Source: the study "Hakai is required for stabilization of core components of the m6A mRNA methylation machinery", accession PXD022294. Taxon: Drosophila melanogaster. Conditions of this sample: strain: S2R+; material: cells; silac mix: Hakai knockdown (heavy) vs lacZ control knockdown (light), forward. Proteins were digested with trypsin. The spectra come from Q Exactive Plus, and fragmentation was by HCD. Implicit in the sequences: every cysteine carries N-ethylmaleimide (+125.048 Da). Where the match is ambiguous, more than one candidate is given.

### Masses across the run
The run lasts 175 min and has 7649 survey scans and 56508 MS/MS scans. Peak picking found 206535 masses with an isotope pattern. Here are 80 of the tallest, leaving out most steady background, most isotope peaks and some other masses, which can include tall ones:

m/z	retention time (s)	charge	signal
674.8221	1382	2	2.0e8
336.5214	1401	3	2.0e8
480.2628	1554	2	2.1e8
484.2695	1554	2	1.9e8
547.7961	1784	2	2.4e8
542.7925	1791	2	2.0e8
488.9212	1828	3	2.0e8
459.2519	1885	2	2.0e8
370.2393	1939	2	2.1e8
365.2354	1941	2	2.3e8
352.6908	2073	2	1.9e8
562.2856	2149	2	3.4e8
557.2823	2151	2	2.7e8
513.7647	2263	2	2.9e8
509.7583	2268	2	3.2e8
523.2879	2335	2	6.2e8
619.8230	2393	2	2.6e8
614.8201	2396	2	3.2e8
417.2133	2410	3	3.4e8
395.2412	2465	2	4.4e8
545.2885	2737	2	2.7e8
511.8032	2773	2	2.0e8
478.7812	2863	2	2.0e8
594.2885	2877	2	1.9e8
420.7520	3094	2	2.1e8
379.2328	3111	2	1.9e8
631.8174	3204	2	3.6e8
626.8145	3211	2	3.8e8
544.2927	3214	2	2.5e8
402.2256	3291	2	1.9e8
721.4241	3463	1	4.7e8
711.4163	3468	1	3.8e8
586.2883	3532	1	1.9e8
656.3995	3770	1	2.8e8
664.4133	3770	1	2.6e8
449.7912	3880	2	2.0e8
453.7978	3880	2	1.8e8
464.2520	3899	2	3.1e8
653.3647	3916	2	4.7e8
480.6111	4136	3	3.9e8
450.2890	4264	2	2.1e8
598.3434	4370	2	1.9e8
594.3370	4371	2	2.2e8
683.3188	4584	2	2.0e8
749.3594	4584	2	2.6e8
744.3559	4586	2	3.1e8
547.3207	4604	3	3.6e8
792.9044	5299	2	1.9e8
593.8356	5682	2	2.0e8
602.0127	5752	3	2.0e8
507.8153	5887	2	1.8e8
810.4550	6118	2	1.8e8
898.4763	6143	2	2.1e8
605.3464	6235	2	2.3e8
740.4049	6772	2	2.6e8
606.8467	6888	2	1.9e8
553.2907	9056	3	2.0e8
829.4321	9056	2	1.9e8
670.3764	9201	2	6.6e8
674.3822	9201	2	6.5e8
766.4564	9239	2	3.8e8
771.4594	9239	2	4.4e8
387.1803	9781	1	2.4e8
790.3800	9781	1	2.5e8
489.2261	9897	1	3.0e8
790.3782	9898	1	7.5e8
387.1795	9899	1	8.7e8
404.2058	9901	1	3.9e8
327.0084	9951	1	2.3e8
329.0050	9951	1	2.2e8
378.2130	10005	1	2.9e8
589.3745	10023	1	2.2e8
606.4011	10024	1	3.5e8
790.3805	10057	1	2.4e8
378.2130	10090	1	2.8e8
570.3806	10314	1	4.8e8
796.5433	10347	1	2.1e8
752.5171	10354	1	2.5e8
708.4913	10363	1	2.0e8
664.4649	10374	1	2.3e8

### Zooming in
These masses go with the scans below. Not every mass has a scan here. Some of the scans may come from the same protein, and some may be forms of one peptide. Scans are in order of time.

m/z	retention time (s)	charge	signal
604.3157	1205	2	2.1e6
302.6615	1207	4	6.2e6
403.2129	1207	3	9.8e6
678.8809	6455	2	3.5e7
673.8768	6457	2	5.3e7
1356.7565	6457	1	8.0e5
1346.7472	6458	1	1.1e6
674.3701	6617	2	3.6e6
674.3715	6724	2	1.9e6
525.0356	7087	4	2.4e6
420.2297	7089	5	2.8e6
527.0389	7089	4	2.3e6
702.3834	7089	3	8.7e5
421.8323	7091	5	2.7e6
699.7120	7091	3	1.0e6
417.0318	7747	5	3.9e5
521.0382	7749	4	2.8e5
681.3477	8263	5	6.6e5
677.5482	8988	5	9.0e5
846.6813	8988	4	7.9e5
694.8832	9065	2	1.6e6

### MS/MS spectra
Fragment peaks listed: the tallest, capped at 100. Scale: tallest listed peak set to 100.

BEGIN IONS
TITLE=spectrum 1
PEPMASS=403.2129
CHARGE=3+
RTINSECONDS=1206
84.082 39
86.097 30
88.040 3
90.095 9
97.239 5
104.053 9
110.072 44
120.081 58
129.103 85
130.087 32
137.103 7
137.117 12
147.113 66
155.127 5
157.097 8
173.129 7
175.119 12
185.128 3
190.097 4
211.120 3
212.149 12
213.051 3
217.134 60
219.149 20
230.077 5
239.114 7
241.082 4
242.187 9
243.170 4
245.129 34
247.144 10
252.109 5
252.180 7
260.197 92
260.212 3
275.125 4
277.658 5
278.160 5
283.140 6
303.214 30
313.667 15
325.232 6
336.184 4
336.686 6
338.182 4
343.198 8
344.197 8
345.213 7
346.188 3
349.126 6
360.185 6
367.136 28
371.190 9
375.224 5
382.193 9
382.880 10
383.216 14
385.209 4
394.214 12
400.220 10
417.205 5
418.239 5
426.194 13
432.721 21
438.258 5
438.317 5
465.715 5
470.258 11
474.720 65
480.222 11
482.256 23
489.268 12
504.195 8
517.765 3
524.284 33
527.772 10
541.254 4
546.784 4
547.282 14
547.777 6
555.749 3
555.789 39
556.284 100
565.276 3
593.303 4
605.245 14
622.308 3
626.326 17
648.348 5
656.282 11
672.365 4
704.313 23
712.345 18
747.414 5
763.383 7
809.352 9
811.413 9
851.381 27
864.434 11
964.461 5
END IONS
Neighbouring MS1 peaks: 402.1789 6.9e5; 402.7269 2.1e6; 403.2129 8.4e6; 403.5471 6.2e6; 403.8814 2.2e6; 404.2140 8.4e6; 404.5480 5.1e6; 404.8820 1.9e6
Top hit: PFVTHHNDLK
How sure: 0.99
Fragment ions: 147.113 y(1), 260.197 y(2), 375.224 y(3), 489.268 y(4), 626.326 y(5), 313.667 y(5)++, 763.383 y(6), 382.193 y(6)++, 864.434 y(7), 432.721 y(7)++, 482.256 y(8)++, 555.789 y(9)++, 245.129 b(2), 344.197 b(3), 360.185 b(6)++, 417.205 b(7)++, 474.720 b(8)++, 129.103 y(1)-H2O, 130.087 y(1)-NH3, 242.187 y(2)-H2O, 243.170 y(2)-NH3, 546.784 y(9)-H2O++, 465.715 b(8)-H2O++, 217.134 a(2), 211.120 internal-TH-CO, 219.149 internal-FV-CO, 230.077 internal-ND, 239.114 internal-TH, 247.144 internal-FV, 252.109 internal-HN, 275.125 internal-HH, 338.182 internal-VTH, 367.136 internal-HND, 480.222 internal-HNDL, 504.195 internal-HHND, 84.082 immonium K-NH3, 86.097 immonium L/I, 88.040 immonium D, 110.072 immonium H, 120.081 immonium F

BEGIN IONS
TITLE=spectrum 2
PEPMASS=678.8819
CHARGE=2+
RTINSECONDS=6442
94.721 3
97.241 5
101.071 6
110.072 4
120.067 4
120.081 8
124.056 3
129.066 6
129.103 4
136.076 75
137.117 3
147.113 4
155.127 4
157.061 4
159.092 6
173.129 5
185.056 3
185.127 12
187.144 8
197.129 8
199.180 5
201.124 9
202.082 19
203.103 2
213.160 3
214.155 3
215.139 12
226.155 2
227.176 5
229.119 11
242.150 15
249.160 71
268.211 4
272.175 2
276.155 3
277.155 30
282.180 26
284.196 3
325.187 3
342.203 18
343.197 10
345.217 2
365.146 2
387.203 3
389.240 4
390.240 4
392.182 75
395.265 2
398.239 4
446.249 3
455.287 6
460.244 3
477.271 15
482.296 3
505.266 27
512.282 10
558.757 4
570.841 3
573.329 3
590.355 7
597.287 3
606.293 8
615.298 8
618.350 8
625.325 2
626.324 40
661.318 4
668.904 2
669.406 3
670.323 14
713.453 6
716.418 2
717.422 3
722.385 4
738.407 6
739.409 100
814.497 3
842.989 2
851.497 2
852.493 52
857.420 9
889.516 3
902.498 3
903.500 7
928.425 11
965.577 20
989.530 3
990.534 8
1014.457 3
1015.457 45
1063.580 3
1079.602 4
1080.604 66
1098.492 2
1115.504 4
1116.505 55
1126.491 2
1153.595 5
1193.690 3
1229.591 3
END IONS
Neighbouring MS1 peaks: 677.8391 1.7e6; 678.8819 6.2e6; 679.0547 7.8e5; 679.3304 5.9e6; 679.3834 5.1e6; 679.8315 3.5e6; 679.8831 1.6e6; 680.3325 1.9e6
Top hit: YLDLILNNNVR[Label:13C(6)15N(4)]
How sure: 0.99
Fragment ions: 185.127 y(1), 284.196 y(2), 398.239 y(3), 512.282 y(4), 626.324 y(5), 739.409 y(6), 852.493 y(7), 965.577 y(8), 1080.604 y(9), 1193.690 y(10), 277.155 b(2), 392.182 b(3), 505.266 b(4), 618.350 b(5), 722.385 y(6)-NH3, 1063.580 y(9)-NH3, 249.160 a(2), 477.271 a(4), 590.355 a(5), 199.180 internal-LI-CO, 201.124 internal-LD-CO, 227.176 internal-LI, 229.119 internal-LD, 342.203 internal-LDL, 455.287 internal-LDLI, 136.076 immonium Y

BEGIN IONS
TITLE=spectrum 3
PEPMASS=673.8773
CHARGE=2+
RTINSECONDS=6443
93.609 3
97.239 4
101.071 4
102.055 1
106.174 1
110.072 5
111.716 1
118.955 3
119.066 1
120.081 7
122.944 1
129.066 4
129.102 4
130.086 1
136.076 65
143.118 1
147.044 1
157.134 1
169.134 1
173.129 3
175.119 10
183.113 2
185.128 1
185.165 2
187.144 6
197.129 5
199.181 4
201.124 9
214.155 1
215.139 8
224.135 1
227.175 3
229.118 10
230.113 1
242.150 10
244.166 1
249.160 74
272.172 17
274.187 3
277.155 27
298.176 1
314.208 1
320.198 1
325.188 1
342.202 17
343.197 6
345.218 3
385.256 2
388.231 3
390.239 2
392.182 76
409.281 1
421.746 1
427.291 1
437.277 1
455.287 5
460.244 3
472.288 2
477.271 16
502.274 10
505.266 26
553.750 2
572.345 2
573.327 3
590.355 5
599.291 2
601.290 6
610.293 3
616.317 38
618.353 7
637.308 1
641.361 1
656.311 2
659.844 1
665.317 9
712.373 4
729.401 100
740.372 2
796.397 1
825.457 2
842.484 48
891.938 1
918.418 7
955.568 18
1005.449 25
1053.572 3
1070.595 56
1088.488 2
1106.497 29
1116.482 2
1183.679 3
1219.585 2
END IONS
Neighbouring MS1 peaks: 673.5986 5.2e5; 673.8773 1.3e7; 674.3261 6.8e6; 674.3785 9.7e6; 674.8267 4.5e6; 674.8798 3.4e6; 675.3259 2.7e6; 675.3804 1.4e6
Against scan 2, this peptide measures about 10.01 Da lighter. The peaks in common include scan 2's b(2), b(3), b(4) and b(5). Shifted by that mass: scan 2's y(1) to 175.119, y(2) to 274.187, y(3) to 388.231, y(4) to 502.274, y(5) to 616.317.
Top hit: YLDLILNNNVR
How sure: 0.99
Fragment ions: 175.119 y(1), 274.187 y(2), 388.231 y(3), 502.274 y(4), 616.317 y(5), 729.401 y(6), 842.484 y(7), 421.746 y(7)++, 955.568 y(8), 1070.595 y(9), 1183.679 y(10), 277.155 b(2), 392.182 b(3), 505.266 b(4), 618.353 b(5), 599.291 y(5)-NH3, 712.373 y(6)-NH3, 825.457 y(7)-NH3, 1053.572 y(9)-NH3, 249.160 a(2), 477.271 a(4), 590.355 a(5), 199.181 internal-LI-CO, 201.124 internal-LD-CO, 227.175 internal-LI, 229.118 internal-LD, 342.202 internal-LDL, 455.287 internal-LDLI, 136.076 immonium Y

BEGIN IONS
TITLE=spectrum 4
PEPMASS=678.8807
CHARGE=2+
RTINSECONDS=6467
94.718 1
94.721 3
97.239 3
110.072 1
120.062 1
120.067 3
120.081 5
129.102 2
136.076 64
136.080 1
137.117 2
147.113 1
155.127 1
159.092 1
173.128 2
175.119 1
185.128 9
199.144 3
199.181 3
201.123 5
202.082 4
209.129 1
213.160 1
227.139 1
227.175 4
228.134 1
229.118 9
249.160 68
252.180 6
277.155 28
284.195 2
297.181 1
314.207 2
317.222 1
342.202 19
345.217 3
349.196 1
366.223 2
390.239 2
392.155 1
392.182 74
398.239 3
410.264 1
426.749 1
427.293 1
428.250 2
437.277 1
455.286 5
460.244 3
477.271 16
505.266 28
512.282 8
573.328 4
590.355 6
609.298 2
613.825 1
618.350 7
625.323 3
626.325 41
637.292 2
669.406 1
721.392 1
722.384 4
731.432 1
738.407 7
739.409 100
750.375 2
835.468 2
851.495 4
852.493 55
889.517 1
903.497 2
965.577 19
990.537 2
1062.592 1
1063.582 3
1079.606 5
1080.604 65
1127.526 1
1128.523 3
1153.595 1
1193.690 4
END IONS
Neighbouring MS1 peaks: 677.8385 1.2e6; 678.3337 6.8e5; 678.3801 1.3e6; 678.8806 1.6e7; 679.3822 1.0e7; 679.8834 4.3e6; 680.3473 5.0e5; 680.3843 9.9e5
The same precursor as scan 2 and at about the same time. Recurring here: scan 2's y(3), y(4), y(5), y(6), y(7), y(8), y(9) and y(10).
Top hit: YLDLILNNNVR[Label:13C(6)15N(4)]
How sure: 0.99
Fragment ions: 185.128 y(1), 284.195 y(2), 398.239 y(3), 512.282 y(4), 626.325 y(5), 739.409 y(6), 852.493 y(7), 426.749 y(7)++, 965.577 y(8), 1080.604 y(9), 1193.690 y(10), 277.155 b(2), 392.182 b(3), 505.266 b(4), 618.350 b(5), 731.432 b(6), 609.298 y(5)-NH3, 722.384 y(6)-NH3, 835.468 y(7)-NH3, 1062.592 y(9)-H2O, 1063.582 y(9)-NH3, 249.160 a(2), 477.271 a(4), 590.355 a(5), 199.181 internal-LI-CO, 201.123 internal-LD-CO, 227.175 internal-LI, 228.134 internal-LN, 229.118 internal-LD, 342.202 internal-LDL, 455.286 internal-LDLI, 136.076 immonium Y

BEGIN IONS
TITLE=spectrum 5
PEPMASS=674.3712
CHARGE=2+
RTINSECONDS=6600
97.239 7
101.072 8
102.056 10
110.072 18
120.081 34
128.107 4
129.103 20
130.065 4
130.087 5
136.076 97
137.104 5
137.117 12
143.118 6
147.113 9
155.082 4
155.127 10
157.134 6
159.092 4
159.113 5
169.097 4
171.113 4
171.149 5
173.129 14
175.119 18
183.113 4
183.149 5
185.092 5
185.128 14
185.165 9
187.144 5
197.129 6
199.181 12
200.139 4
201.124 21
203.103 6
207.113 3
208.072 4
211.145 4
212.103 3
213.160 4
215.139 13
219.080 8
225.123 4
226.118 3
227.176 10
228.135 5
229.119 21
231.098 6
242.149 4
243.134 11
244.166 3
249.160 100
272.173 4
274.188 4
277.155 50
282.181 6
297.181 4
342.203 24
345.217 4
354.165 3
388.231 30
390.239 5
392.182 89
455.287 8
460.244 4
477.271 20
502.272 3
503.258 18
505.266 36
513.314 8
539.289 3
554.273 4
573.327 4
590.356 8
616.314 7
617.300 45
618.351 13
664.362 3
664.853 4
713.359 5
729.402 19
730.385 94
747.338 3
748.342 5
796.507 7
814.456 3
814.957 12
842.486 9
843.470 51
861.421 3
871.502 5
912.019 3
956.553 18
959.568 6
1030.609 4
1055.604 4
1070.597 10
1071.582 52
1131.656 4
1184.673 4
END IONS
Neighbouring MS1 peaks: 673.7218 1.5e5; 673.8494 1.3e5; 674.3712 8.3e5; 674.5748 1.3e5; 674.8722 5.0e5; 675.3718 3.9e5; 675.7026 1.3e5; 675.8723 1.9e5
Relative to scan 3, this peptide measures about 0.99 Da heavier. Shared peaks include that scan's b(2), b(3), b(4), b(5), y(1), y(2) and y(3). Moved by the same mass: scan 3's y(4) to 503.258, y(5) to 617.300, y(6) to 730.385, y(7) to 843.470, y(8) to 956.553.
Top hit: YLDLILNN[Deamidated]NVR
How sure: 0.95
Fragment ions: 175.119 y(1), 274.188 y(2), 388.231 y(3), 503.258 y(4), 617.300 y(5), 730.385 y(6), 843.470 y(7), 956.553 y(8), 1071.582 y(9), 1184.673 y(10), 277.155 b(2), 392.182 b(3), 505.266 b(4), 618.351 b(5), 713.359 y(6)-NH3, 249.160 a(2), 477.271 a(4), 590.356 a(5), 199.181 internal-LI-CO, 200.139 internal-LN-CO, 201.124 internal-LD-CO, 227.176 internal-LI, 228.135 internal-LN, 229.119 internal-LD, 342.203 internal-LDL, 455.287 internal-LDLI, 136.076 immonium Y

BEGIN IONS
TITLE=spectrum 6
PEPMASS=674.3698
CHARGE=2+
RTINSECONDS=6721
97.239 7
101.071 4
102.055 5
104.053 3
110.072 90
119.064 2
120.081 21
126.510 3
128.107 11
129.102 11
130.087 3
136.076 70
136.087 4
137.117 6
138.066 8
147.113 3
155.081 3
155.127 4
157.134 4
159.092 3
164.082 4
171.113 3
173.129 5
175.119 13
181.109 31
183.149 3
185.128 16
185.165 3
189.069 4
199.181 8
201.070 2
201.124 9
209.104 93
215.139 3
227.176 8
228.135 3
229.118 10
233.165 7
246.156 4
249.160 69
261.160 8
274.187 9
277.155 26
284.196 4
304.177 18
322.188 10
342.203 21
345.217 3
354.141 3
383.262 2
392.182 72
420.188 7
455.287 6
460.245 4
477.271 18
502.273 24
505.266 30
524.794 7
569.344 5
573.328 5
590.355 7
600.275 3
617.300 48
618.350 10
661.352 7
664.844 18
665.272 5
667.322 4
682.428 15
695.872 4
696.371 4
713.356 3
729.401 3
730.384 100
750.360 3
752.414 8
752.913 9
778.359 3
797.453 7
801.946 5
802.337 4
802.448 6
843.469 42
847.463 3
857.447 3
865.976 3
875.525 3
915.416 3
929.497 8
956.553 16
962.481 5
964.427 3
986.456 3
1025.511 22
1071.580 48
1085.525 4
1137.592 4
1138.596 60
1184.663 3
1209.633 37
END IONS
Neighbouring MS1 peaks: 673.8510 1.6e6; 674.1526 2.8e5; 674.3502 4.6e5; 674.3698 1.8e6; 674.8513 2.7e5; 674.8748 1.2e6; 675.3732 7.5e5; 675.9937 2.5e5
Same precursor as scan 5, but 2 min later. A modification may sit on another residue here, which would move the fragments between the two sites. Shared peaks include scan 5's y(1), y(2), y(5), y(6), y(7), y(8), y(9) and y(10).
Top hit: YLDLILN[Deamidated]NNVR
How sure: 0.95
Fragment ions: 175.119 y(1), 274.187 y(2), 502.273 y(4), 617.300 y(5), 730.384 y(6), 843.469 y(7), 956.553 y(8), 1071.580 y(9), 1184.663 y(10), 277.155 b(2), 392.182 b(3), 505.266 b(4), 618.350 b(5), 600.275 y(5)-NH3, 713.356 y(6)-NH3, 249.160 a(2), 477.271 a(4), 590.355 a(5), 199.181 internal-LI-CO, 201.124 internal-LD-CO, 227.176 internal-LI, 229.118 internal-LD, 342.203 internal-LDL, 455.287 internal-LDLI, 136.076 immonium Y

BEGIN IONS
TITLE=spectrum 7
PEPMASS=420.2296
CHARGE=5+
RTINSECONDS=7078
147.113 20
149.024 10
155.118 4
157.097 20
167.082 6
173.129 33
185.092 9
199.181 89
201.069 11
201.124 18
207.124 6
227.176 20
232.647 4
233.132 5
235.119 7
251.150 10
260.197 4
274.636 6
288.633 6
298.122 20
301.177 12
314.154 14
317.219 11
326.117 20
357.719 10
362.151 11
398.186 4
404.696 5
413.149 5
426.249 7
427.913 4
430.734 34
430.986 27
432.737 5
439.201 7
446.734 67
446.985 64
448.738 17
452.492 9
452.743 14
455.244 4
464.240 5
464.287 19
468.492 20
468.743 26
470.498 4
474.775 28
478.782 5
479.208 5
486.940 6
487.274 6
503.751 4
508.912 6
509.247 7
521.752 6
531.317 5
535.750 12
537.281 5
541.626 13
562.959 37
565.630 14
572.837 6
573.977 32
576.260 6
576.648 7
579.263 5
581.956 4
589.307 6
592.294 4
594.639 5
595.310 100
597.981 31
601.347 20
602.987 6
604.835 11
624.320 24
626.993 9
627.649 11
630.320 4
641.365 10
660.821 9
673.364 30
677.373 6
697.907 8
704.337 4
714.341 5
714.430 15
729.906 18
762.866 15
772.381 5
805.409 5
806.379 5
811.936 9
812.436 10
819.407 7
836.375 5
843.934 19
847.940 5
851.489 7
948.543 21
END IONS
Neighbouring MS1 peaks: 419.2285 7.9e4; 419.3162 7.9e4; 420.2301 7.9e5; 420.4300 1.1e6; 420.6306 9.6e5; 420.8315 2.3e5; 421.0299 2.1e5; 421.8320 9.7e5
Top hit: LLSPCLHM[Oxidation]LPHLHFGLK
How sure: 0.99
Fragment ions: 147.113 y(1), 260.197 y(2), 317.219 y(3), 464.287 y(4), 232.647 y(4)++, 601.347 y(5), 301.177 y(5)++, 714.430 y(6), 357.719 y(6)++, 851.489 y(7), 426.249 y(7)++, 948.543 y(8), 474.775 y(8)++, 531.317 y(9)++, 604.835 y(10)++, 673.364 y(11)++, 729.906 y(12)++, 486.940 y(12)+++, 843.934 y(13)++, 562.959 y(13)+++, 595.310 y(14)+++, 624.320 y(15)+++, 227.176 b(2), 572.837 y(10)-CH4SO++, 641.365 y(11)-CH4SO++, 697.907 y(12)-CH4SO++, 811.936 y(13)-CH4SO++, 199.181 a(2), 398.186 internal-LHM[Oxidation], 413.149 internal-SPC, 439.201 internal-PCL, 455.244 internal-LHFG, 479.208 internal-CLH, 576.260 internal-PCLH, 836.375 internal-PCLHM[Oxidation]L, 487.274 y(12)+++ isotope, 812.436 y(13)-CH4SO++ isotope

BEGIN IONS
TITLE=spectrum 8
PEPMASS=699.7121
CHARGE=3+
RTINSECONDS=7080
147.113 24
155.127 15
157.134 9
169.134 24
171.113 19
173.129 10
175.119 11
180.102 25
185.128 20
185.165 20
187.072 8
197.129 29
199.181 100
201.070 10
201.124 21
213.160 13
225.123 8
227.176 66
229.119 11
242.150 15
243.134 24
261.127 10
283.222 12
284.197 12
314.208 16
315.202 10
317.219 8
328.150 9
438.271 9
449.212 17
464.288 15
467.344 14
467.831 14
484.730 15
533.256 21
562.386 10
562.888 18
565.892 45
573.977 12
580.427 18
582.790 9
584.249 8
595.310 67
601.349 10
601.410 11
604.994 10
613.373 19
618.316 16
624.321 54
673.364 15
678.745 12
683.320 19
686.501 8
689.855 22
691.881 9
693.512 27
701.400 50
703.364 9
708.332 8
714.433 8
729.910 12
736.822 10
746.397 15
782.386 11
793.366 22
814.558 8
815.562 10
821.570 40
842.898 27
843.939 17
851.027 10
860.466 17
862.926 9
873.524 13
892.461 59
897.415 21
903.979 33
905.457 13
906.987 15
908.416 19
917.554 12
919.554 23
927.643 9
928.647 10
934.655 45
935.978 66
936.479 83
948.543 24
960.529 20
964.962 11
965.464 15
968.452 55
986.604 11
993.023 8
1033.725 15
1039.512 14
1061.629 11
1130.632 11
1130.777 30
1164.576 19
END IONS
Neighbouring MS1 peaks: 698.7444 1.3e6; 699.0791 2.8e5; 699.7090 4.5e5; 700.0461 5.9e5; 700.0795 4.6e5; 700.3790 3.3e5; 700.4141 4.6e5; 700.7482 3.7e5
The same neutral mass as scan 7, at another charge and at about the same time. Recurring here: scan 7's y(5), y(6), y(8), y(11)++, y(12)++, y(13)++, y(14)+++ and y(15)+++.
Top hit: LLSPCLHM[Oxidation]LPHLHFGLK
How sure: 0.99
Fragment ions: 147.113 y(1), 317.219 y(3), 464.288 y(4), 601.349 y(5), 714.433 y(6), 948.543 y(8), 1061.629 y(9), 673.364 y(11)++, 729.910 y(12)++, 843.939 y(13)++, 892.461 y(14)++, 595.310 y(14)+++, 935.978 y(15)++, 624.321 y(15)+++, 227.176 b(2), 314.208 b(3), 860.466 y(14)-CH4SO++, 903.979 y(15)-CH4SO++, 199.181 a(2), 936.479 y(15)++ isotope

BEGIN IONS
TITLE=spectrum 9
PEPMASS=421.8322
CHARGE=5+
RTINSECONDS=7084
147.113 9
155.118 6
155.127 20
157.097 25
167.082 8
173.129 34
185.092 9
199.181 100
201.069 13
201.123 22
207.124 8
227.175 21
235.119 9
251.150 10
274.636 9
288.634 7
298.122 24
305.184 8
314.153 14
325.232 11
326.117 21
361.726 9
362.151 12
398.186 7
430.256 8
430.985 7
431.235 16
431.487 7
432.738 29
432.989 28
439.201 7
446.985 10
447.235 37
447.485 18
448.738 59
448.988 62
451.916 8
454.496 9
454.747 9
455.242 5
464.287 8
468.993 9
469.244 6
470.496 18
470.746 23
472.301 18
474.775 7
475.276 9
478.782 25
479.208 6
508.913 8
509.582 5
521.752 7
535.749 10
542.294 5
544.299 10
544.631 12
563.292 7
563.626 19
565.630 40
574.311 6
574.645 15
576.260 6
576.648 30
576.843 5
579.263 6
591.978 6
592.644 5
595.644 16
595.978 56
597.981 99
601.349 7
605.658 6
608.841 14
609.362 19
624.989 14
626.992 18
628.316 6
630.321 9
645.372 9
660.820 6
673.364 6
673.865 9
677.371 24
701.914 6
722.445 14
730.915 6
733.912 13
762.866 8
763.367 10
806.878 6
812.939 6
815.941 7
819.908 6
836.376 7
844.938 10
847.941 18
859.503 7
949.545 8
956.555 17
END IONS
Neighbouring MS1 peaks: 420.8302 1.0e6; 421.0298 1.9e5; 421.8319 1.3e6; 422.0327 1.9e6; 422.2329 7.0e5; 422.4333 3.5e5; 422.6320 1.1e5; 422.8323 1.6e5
Against scan 8, the neutral mass is about 8.01 Da heavier. The peaks in common include scan 8's b(2). Shifted by that mass: that scan's y(1) to 155.127, y(3) to 325.232, y(4) to 472.301, y(5) to 609.362, y(6) to 722.445.
Top hit: LLSPCLHM[Oxidation]LPHLHFGLK[Label:13C(6)15N(2)]
How sure: 0.99
Fragment ions: 155.127 y(1), 325.232 y(3), 472.301 y(4), 609.362 y(5), 305.184 y(5)++, 722.445 y(6), 361.726 y(6)++, 859.503 y(7), 430.256 y(7)++, 956.555 y(8), 478.782 y(8)++, 608.841 y(10)++, 677.371 y(11)++, 451.916 y(11)+++, 733.912 y(12)++, 847.941 y(13)++, 565.630 y(13)+++, 597.981 y(14)+++, 626.992 y(15)+++, 227.175 b(2), 576.843 y(10)-CH4SO++, 645.372 y(11)-CH4SO++, 701.914 y(12)-CH4SO++, 815.941 y(13)-CH4SO++, 199.181 a(2), 398.186 internal-LHM[Oxidation], 439.201 internal-PCL, 455.242 internal-LHFG, 479.208 internal-CLH, 576.260 internal-PCLH, 836.376 internal-PCLHM[Oxidation]L

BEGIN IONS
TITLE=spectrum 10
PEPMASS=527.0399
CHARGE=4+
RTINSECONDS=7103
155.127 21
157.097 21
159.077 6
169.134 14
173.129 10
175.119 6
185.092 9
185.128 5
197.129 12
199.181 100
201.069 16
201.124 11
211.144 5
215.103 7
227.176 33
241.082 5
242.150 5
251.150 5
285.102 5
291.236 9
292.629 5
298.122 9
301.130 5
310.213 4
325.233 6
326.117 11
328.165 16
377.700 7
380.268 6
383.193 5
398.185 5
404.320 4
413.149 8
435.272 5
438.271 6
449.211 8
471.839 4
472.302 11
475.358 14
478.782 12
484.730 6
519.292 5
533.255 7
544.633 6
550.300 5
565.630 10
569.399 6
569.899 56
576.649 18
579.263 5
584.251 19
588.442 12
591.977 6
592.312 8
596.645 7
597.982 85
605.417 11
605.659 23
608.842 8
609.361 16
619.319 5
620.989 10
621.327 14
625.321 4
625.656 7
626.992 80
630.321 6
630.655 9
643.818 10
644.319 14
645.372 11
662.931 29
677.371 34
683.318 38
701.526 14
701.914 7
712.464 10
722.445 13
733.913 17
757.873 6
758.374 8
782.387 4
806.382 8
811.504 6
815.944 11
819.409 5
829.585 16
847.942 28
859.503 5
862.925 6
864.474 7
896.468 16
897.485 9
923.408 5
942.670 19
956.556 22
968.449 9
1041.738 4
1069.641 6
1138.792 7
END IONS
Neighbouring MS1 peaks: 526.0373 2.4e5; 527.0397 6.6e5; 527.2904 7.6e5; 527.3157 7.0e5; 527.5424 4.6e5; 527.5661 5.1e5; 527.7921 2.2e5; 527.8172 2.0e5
Same neutral mass as scan 9, at another charge and at about the same time. The peaks in common include that scan's y(8)++, y(10)++, y(11)++, y(12)++, y(13)++, y(13)+++, y(14)+++ and y(15)+++.
Top hit: LLSPCLHM[Oxidation]LPHLHFGLK[Label:13C(6)15N(2)]
How sure: 0.99
Fragment ions: 155.127 y(1), 325.233 y(3), 472.302 y(4), 609.361 y(5), 722.445 y(6), 859.503 y(7), 956.556 y(8), 478.782 y(8)++, 1069.641 y(9), 608.842 y(10)++, 677.371 y(11)++, 733.913 y(12)++, 847.942 y(13)++, 565.630 y(13)+++, 896.468 y(14)++, 597.982 y(14)+++, 626.992 y(15)+++, 227.176 b(2), 645.372 y(11)-CH4SO++, 701.914 y(12)-CH4SO++, 815.944 y(13)-CH4SO++, 864.474 y(14)-CH4SO++, 199.181 a(2), 398.185 internal-LHM[Oxidation], 413.149 internal-SPC

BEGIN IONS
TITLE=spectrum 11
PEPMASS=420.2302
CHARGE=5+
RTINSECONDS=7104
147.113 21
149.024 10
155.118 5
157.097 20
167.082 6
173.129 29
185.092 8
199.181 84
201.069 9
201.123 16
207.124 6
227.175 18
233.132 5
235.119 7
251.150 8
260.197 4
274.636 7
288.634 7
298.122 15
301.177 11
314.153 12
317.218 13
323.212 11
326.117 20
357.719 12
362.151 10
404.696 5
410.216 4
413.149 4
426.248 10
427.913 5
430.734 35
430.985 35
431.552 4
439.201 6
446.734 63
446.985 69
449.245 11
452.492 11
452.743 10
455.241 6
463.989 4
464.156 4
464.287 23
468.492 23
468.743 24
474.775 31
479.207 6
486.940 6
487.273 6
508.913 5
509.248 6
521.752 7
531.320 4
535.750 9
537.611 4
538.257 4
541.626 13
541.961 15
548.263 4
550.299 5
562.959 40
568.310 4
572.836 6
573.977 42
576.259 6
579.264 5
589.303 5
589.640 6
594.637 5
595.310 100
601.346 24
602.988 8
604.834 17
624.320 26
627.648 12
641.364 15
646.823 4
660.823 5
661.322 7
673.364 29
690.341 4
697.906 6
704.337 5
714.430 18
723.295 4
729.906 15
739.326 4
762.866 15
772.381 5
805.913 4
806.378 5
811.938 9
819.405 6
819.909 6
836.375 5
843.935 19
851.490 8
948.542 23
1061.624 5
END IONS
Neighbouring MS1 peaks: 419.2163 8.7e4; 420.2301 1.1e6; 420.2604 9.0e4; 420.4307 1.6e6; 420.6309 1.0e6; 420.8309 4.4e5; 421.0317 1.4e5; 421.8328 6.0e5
The same neutral mass as scan 8, in a different charge state and at about the same time. Recurring here: that scan's y(6), y(8), y(9), y(11)++, y(12)++, y(13)++, y(14)+++ and y(15)+++.
Top hit: LLSPCLHM[Oxidation]LPHLHFGLK
How sure: 0.99
Fragment ions: 147.113 y(1), 260.197 y(2), 317.218 y(3), 464.287 y(4), 601.346 y(5), 301.177 y(5)++, 714.430 y(6), 357.719 y(6)++, 851.490 y(7), 426.248 y(7)++, 948.542 y(8), 474.775 y(8)++, 1061.624 y(9), 531.320 y(9)++, 604.834 y(10)++, 673.364 y(11)++, 449.245 y(11)+++, 729.906 y(12)++, 486.940 y(12)+++, 843.935 y(13)++, 562.959 y(13)+++, 595.310 y(14)+++, 624.320 y(15)+++, 227.175 b(2), 572.836 y(10)-CH4SO++, 641.364 y(11)-CH4SO++, 697.906 y(12)-CH4SO++, 811.938 y(13)-CH4SO++, 199.181 a(2), 157.097 internal-SP-CO, 167.082 internal-SP-H2O, 173.129 internal-LS-CO, 185.092 internal-SP, 201.123 internal-LS, 207.124 internal-PH-CO, 235.119 internal-PH, 251.150 internal-LH, 298.122 internal-PC-CO, 326.117 internal-PC, 413.149 internal-SPC, 439.201 internal-PCL, 455.241 internal-LHFG, 479.207 internal-CLH, 576.259 internal-PCLH, 723.295 internal-PCLHM[Oxidation], 836.375 internal-PCLHM[Oxidation]L, 487.273 y(12)+++ isotope

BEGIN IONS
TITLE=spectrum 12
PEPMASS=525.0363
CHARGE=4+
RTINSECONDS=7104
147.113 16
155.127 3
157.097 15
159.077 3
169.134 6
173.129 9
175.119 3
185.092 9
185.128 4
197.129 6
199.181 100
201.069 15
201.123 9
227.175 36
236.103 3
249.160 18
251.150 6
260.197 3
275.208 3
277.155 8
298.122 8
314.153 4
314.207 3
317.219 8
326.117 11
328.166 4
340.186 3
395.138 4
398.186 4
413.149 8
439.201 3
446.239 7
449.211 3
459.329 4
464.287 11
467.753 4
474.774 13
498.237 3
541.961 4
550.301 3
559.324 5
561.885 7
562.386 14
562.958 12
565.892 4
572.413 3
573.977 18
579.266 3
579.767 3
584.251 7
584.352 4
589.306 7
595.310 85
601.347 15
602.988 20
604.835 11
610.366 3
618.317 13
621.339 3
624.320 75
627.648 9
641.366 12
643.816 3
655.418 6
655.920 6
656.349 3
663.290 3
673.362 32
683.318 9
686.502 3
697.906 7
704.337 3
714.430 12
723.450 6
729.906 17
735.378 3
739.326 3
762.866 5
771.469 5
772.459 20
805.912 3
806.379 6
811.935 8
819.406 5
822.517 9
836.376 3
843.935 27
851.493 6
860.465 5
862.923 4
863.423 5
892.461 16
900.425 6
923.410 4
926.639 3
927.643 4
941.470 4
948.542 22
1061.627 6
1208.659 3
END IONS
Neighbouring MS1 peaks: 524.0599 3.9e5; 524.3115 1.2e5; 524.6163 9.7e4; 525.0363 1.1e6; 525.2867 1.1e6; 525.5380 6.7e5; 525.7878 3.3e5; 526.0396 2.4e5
Same neutral mass as scan 11, in a different charge state and at about the same time. The peaks in common include scan 11's y(9), y(10)++, y(11)++, y(12)++, y(13)++, y(13)+++, y(14)+++ and y(15)+++.
Top hit: LLSPCLHM[Oxidation]LPHLHFGLK
How sure: 0.99
Fragment ions: 147.113 y(1), 260.197 y(2), 317.219 y(3), 464.287 y(4), 601.347 y(5), 714.430 y(6), 851.493 y(7), 948.542 y(8), 474.774 y(8)++, 1061.627 y(9), 1208.659 y(10), 604.835 y(10)++, 673.362 y(11)++, 729.906 y(12)++, 843.935 y(13)++, 562.958 y(13)+++, 892.461 y(14)++, 595.310 y(14)+++, 624.320 y(15)+++, 227.175 b(2), 314.207 b(3), 641.366 y(11)-CH4SO++, 697.906 y(12)-CH4SO++, 811.935 y(13)-CH4SO++, 860.465 y(14)-CH4SO++, 199.181 a(2), 157.097 internal-SP-CO, 173.129 internal-LS-CO, 185.092 internal-SP, 201.123 internal-LS, 251.150 internal-LH, 298.122 internal-PC-CO, 326.117 internal-PC, 395.138 internal-SPC-H2O, 398.186 internal-LHM[Oxidation], 413.149 internal-SPC, 439.201 internal-PCL, 836.376 internal-PCLHM[Oxidation]L

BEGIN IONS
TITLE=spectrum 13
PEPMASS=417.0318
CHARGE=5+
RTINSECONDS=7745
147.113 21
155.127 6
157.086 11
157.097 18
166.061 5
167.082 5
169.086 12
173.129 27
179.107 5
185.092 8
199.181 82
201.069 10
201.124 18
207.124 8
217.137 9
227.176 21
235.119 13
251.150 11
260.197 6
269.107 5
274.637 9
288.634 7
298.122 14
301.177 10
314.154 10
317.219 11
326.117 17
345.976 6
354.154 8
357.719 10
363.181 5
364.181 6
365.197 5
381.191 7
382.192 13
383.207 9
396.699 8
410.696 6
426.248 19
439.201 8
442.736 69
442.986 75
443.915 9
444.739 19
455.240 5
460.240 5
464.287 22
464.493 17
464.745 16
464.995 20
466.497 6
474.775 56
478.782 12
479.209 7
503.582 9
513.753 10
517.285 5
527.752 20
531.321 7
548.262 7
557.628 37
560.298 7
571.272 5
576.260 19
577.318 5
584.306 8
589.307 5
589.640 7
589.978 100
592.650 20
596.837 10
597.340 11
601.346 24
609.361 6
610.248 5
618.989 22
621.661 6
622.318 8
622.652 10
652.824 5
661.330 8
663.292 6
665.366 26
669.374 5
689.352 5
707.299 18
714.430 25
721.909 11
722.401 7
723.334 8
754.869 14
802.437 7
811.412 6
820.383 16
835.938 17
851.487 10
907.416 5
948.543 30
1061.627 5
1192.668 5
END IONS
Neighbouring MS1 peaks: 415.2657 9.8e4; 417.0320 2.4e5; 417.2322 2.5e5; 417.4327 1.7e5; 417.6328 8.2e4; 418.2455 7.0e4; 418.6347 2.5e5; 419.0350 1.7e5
Against scan 7, the neutral mass is about 15.99 Da lighter. Shared peaks include that scan's y(5)++, y(6), y(6)++, y(7), y(7)++, y(8), y(8)++ and y(9)++. Shifted by that mass, divided by the ion's charge: that scan's y(10)++ to 596.837, y(11)++ to 665.366, y(12)++ to 721.909, y(13)++ to 835.938, y(13)+++ to 557.628.
Top hit: LLSPCLHMLPHLHFGLK
How sure: 0.99
Fragment ions: 147.113 y(1), 260.197 y(2), 317.219 y(3), 464.287 y(4), 601.346 y(5), 301.177 y(5)++, 714.430 y(6), 357.719 y(6)++, 851.487 y(7), 426.248 y(7)++, 948.543 y(8), 474.775 y(8)++, 1061.627 y(9), 531.321 y(9)++, 1192.668 y(10), 596.837 y(10)++, 665.366 y(11)++, 443.915 y(11)+++, 721.909 y(12)++, 835.938 y(13)++, 557.628 y(13)+++, 589.978 y(14)+++, 618.989 y(15)+++, 227.176 b(2), 199.181 a(2), 157.097 internal-SP-CO, 167.082 internal-SP-H2O, 173.129 internal-LS-CO, 185.092 internal-SP, 201.124 internal-LS, 207.124 internal-PH-CO, 235.119 internal-PH, 251.150 internal-LH, 269.107 internal-HM, 298.122 internal-PC-CO, 326.117 internal-PC, 382.192 internal-LHM, 439.201 internal-PCL, 455.240 internal-LHFG, 479.209 internal-CLH, 576.260 internal-PCLH, 610.248 internal-CLHM, 689.352 internal-PHLHFG, 707.299 internal-PCLHM, 820.383 internal-PCLHML, 597.340 y(10)++ isotope

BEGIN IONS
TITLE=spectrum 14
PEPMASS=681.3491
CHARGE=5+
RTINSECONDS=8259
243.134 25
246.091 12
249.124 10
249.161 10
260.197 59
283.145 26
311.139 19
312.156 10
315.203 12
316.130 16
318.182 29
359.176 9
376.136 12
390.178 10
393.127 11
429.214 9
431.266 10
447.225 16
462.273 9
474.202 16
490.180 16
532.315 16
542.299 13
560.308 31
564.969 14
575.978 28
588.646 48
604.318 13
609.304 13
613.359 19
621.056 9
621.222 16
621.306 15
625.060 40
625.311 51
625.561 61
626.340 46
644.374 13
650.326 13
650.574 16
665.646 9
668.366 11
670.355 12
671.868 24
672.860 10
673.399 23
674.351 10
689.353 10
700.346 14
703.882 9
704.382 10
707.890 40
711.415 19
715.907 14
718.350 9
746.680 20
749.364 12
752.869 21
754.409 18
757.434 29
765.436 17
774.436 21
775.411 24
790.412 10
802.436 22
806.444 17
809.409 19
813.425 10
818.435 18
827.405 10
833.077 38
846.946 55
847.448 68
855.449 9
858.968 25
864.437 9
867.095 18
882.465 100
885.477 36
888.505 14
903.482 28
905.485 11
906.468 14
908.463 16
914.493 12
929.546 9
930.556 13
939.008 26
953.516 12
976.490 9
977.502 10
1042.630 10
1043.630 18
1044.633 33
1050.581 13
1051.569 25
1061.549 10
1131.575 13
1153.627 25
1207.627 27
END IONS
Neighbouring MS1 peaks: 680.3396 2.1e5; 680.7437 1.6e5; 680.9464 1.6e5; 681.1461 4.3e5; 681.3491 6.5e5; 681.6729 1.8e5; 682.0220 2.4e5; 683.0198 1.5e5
Top hit: LGFLEIETPMM[Oxidation]NMIAGGATAKPFVTHHNDLK at M+3
How sure: 0.70
Other possibilities: LGFLEIETPM[Oxidation]MNMIAGGATAKPFVTHHNDLK at M+3 (prob. 0.20); LGFLEIETPMMNM[Oxidation]IAGGATAKPFVTHHNDLK at M+3 (prob. 0.10)
Localization is not certain.
Fragment ions (top candidate): 260.197 y(2), 864.437 y(7), 1207.627 y(10), 604.318 y(10)++, 668.366 y(11)++, 703.882 y(12)++, 754.409 y(13)++, 818.435 y(15)++, 846.946 y(16)++, 564.969 y(16)+++, 882.465 y(17)++, 588.646 y(17)+++, 939.008 y(18)++, 626.340 y(18)+++, 1061.549 y(20)++, 833.077 y(23)+++, 318.182 b(3), 431.266 b(4), 560.308 b(5), 673.399 b(6), 802.436 b(7), 903.482 b(8), 1131.575 b(10), 609.304 y(5)-NH3, 542.299 b(5)-H2O, 885.477 b(8)-H2O, 532.315 a(5), 774.436 a(7), 359.176 internal-NMI, 376.136 internal-PMM[Oxidation], 393.127 internal-MM[Oxidation]N, 447.225 internal-GFLE, 490.180 internal-PMM[Oxidation]N, 621.222 internal-PMM[Oxidation]NM, 704.382 y(12)++ isotope, 847.448 y(16)++ isotope

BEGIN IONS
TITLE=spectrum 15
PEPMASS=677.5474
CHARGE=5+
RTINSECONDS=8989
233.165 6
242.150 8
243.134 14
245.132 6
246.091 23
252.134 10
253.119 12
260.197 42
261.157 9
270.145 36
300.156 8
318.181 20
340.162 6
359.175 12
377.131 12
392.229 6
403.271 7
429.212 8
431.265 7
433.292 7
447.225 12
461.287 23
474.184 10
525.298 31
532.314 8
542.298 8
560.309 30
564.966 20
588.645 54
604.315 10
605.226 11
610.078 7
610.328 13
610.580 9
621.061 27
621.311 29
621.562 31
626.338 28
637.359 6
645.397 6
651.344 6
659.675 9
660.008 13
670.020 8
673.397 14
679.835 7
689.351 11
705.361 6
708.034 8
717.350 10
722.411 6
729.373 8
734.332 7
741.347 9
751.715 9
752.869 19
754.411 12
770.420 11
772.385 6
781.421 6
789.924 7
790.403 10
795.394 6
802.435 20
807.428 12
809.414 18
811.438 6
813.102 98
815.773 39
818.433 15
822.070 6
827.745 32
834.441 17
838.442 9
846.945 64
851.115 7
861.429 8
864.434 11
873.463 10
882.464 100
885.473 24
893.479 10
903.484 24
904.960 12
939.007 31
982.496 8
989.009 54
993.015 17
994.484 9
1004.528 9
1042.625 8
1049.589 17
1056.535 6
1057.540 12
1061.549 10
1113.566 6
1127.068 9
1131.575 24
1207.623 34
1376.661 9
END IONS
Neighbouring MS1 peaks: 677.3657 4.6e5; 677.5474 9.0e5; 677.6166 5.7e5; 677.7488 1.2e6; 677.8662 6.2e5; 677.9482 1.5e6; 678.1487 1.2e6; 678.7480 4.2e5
Top hit: LGFLEIETPMMNMIAGGATAKPFVTHHNDLK
How sure: 0.99
Fragment ions: 260.197 y(2), 864.434 y(7), 1207.623 y(10), 604.315 y(10)++, 754.411 y(13)++, 789.924 y(14)++, 818.433 y(15)++, 846.945 y(16)++, 564.966 y(16)+++, 882.464 y(17)++, 588.645 y(17)+++, 939.007 y(18)++, 1004.528 y(19)++, 670.020 y(19)+++, 1061.549 y(20)++, 708.034 y(20)+++, 1127.068 y(21)++, 751.715 y(21)+++, 795.394 y(22)+++, 827.745 y(23)+++, 861.429 y(24)+++, 318.181 b(3), 431.265 b(4), 560.309 b(5), 673.397 b(6), 802.435 b(7), 903.484 b(8), 1131.575 b(10), 1376.661 b(12), 873.463 y(17)-H2O++, 542.298 b(5)-H2O, 885.473 b(8)-H2O, 1113.566 b(10)-H2O, 403.271 a(4), 532.314 a(5), 645.397 a(6), 242.150 internal-IAG, 243.134 internal-LE, 245.132 internal-MI, 246.091 internal-MN, 359.175 internal-NMI, 377.131 internal-MMN, 447.225 internal-GFLE, 474.184 internal-PMMN, 605.226 internal-PMMNM

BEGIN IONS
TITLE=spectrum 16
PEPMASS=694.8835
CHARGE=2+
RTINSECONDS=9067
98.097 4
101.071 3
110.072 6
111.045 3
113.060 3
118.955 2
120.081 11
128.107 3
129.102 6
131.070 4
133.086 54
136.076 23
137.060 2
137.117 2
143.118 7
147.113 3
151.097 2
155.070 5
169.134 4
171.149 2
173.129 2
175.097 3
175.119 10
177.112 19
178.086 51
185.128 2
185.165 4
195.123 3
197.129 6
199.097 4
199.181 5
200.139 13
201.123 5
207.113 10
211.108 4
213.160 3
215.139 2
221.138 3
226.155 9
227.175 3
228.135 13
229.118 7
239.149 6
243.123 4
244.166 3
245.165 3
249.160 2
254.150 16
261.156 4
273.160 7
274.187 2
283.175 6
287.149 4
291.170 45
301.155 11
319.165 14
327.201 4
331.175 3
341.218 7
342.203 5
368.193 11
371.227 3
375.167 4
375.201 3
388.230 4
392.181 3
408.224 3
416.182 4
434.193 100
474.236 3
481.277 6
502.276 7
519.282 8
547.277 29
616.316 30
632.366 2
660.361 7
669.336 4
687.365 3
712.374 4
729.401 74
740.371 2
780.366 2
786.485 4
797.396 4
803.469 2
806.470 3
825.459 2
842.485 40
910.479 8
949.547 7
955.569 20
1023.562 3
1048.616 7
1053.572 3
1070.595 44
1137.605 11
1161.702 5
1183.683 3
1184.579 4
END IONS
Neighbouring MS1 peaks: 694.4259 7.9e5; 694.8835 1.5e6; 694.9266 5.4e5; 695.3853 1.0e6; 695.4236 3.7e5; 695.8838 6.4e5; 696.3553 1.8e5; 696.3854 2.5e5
Relative to scan 3, the neutral mass is about 42.01 Da heavier. Recurring here: scan 3's y(3), y(4), y(5), y(6), y(7), y(8), y(9) and y(10). Moved by the same mass: that scan's b(2) to 319.165, b(3) to 434.193, b(4) to 547.277, b(5) to 660.361.
Top hit: [Acetyl]-YLDLILNNNVR
How sure: 0.85
Fragment ions: 175.119 y(1), 274.187 y(2), 388.230 y(3), 502.276 y(4), 616.316 y(5), 729.401 y(6), 842.485 y(7), 955.569 y(8), 1070.595 y(9), 1183.683 y(10), 319.165 b(2), 434.193 b(3), 547.277 b(4), 660.361 b(5), 712.374 y(6)-NH3, 825.459 y(7)-NH3, 1053.572 y(9)-NH3, 301.155 b(2)-H2O, 416.182 b(3)-H2O, 178.086 a(1), 291.170 a(2), 519.282 a(4), 632.366 a(5), 199.181 internal-LI-CO, 200.139 internal-LN-CO, 201.123 internal-LD-CO, 227.175 internal-LI, 228.135 internal-LN, 229.118 internal-LD, 341.218 internal-ILN, 342.203 internal-LDL, 136.076 immonium Y

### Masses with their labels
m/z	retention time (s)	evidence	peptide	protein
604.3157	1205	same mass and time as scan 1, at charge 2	PFVTHHNDLK	LysRS
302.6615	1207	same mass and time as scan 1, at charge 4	PFVTHHNDLK	LysRS
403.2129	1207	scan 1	PFVTHHNDLK	LysRS
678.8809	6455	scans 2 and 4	YLDLILNNNVR[Label:13C(6)15N(4)]	LysRS
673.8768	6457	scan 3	YLDLILNNNVR	LysRS
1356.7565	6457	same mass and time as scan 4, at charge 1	YLDLILNNNVR[Label:13C(6)15N(4)]	LysRS
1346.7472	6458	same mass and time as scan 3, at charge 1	YLDLILNNNVR	LysRS
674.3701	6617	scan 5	YLDLILNN[Deamidated]NVR	LysRS
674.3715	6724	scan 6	YLDLILN[Deamidated]NNVR	LysRS
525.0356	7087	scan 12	LLSPCLHM[Oxidation]LPHLHFGLK	LysRS
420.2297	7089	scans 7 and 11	LLSPCLHM[Oxidation]LPHLHFGLK	LysRS
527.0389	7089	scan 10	LLSPCLHM[Oxidation]LPHLHFGLK[Label:13C(6)15N(2)]	LysRS
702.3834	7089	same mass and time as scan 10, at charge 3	LLSPCLHM[Oxidation]LPHLHFGLK[Label:13C(6)15N(2)]	LysRS
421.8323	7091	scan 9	LLSPCLHM[Oxidation]LPHLHFGLK[Label:13C(6)15N(2)]	LysRS
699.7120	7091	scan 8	LLSPCLHM[Oxidation]LPHLHFGLK	LysRS
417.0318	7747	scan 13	LLSPCLHMLPHLHFGLK	LysRS
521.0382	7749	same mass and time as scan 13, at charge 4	LLSPCLHMLPHLHFGLK	LysRS
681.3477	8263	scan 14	LGFLEIETPMM[Oxidation]NMIAGGATAKPFVTHHNDLK at M+3 (site uncertain)	LysRS
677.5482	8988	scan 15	LGFLEIETPMMNMIAGGATAKPFVTHHNDLK	LysRS
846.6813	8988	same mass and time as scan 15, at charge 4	LGFLEIETPMMNMIAGGATAKPFVTHHNDLK	LysRS
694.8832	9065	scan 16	[Acetyl]-YLDLILNNNVR	LysRS

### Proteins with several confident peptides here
- Scans 1, 2, 3, 4, 5, 6, 7, 8, 9, 10, 11, 12, 13, 14, 15 and 16: 4 peptides of Lysine--tRNA ligase (LysRS, Q8SXM8). These scans cover residues 188-204, 214-224 and 244-274 of its 574 residues.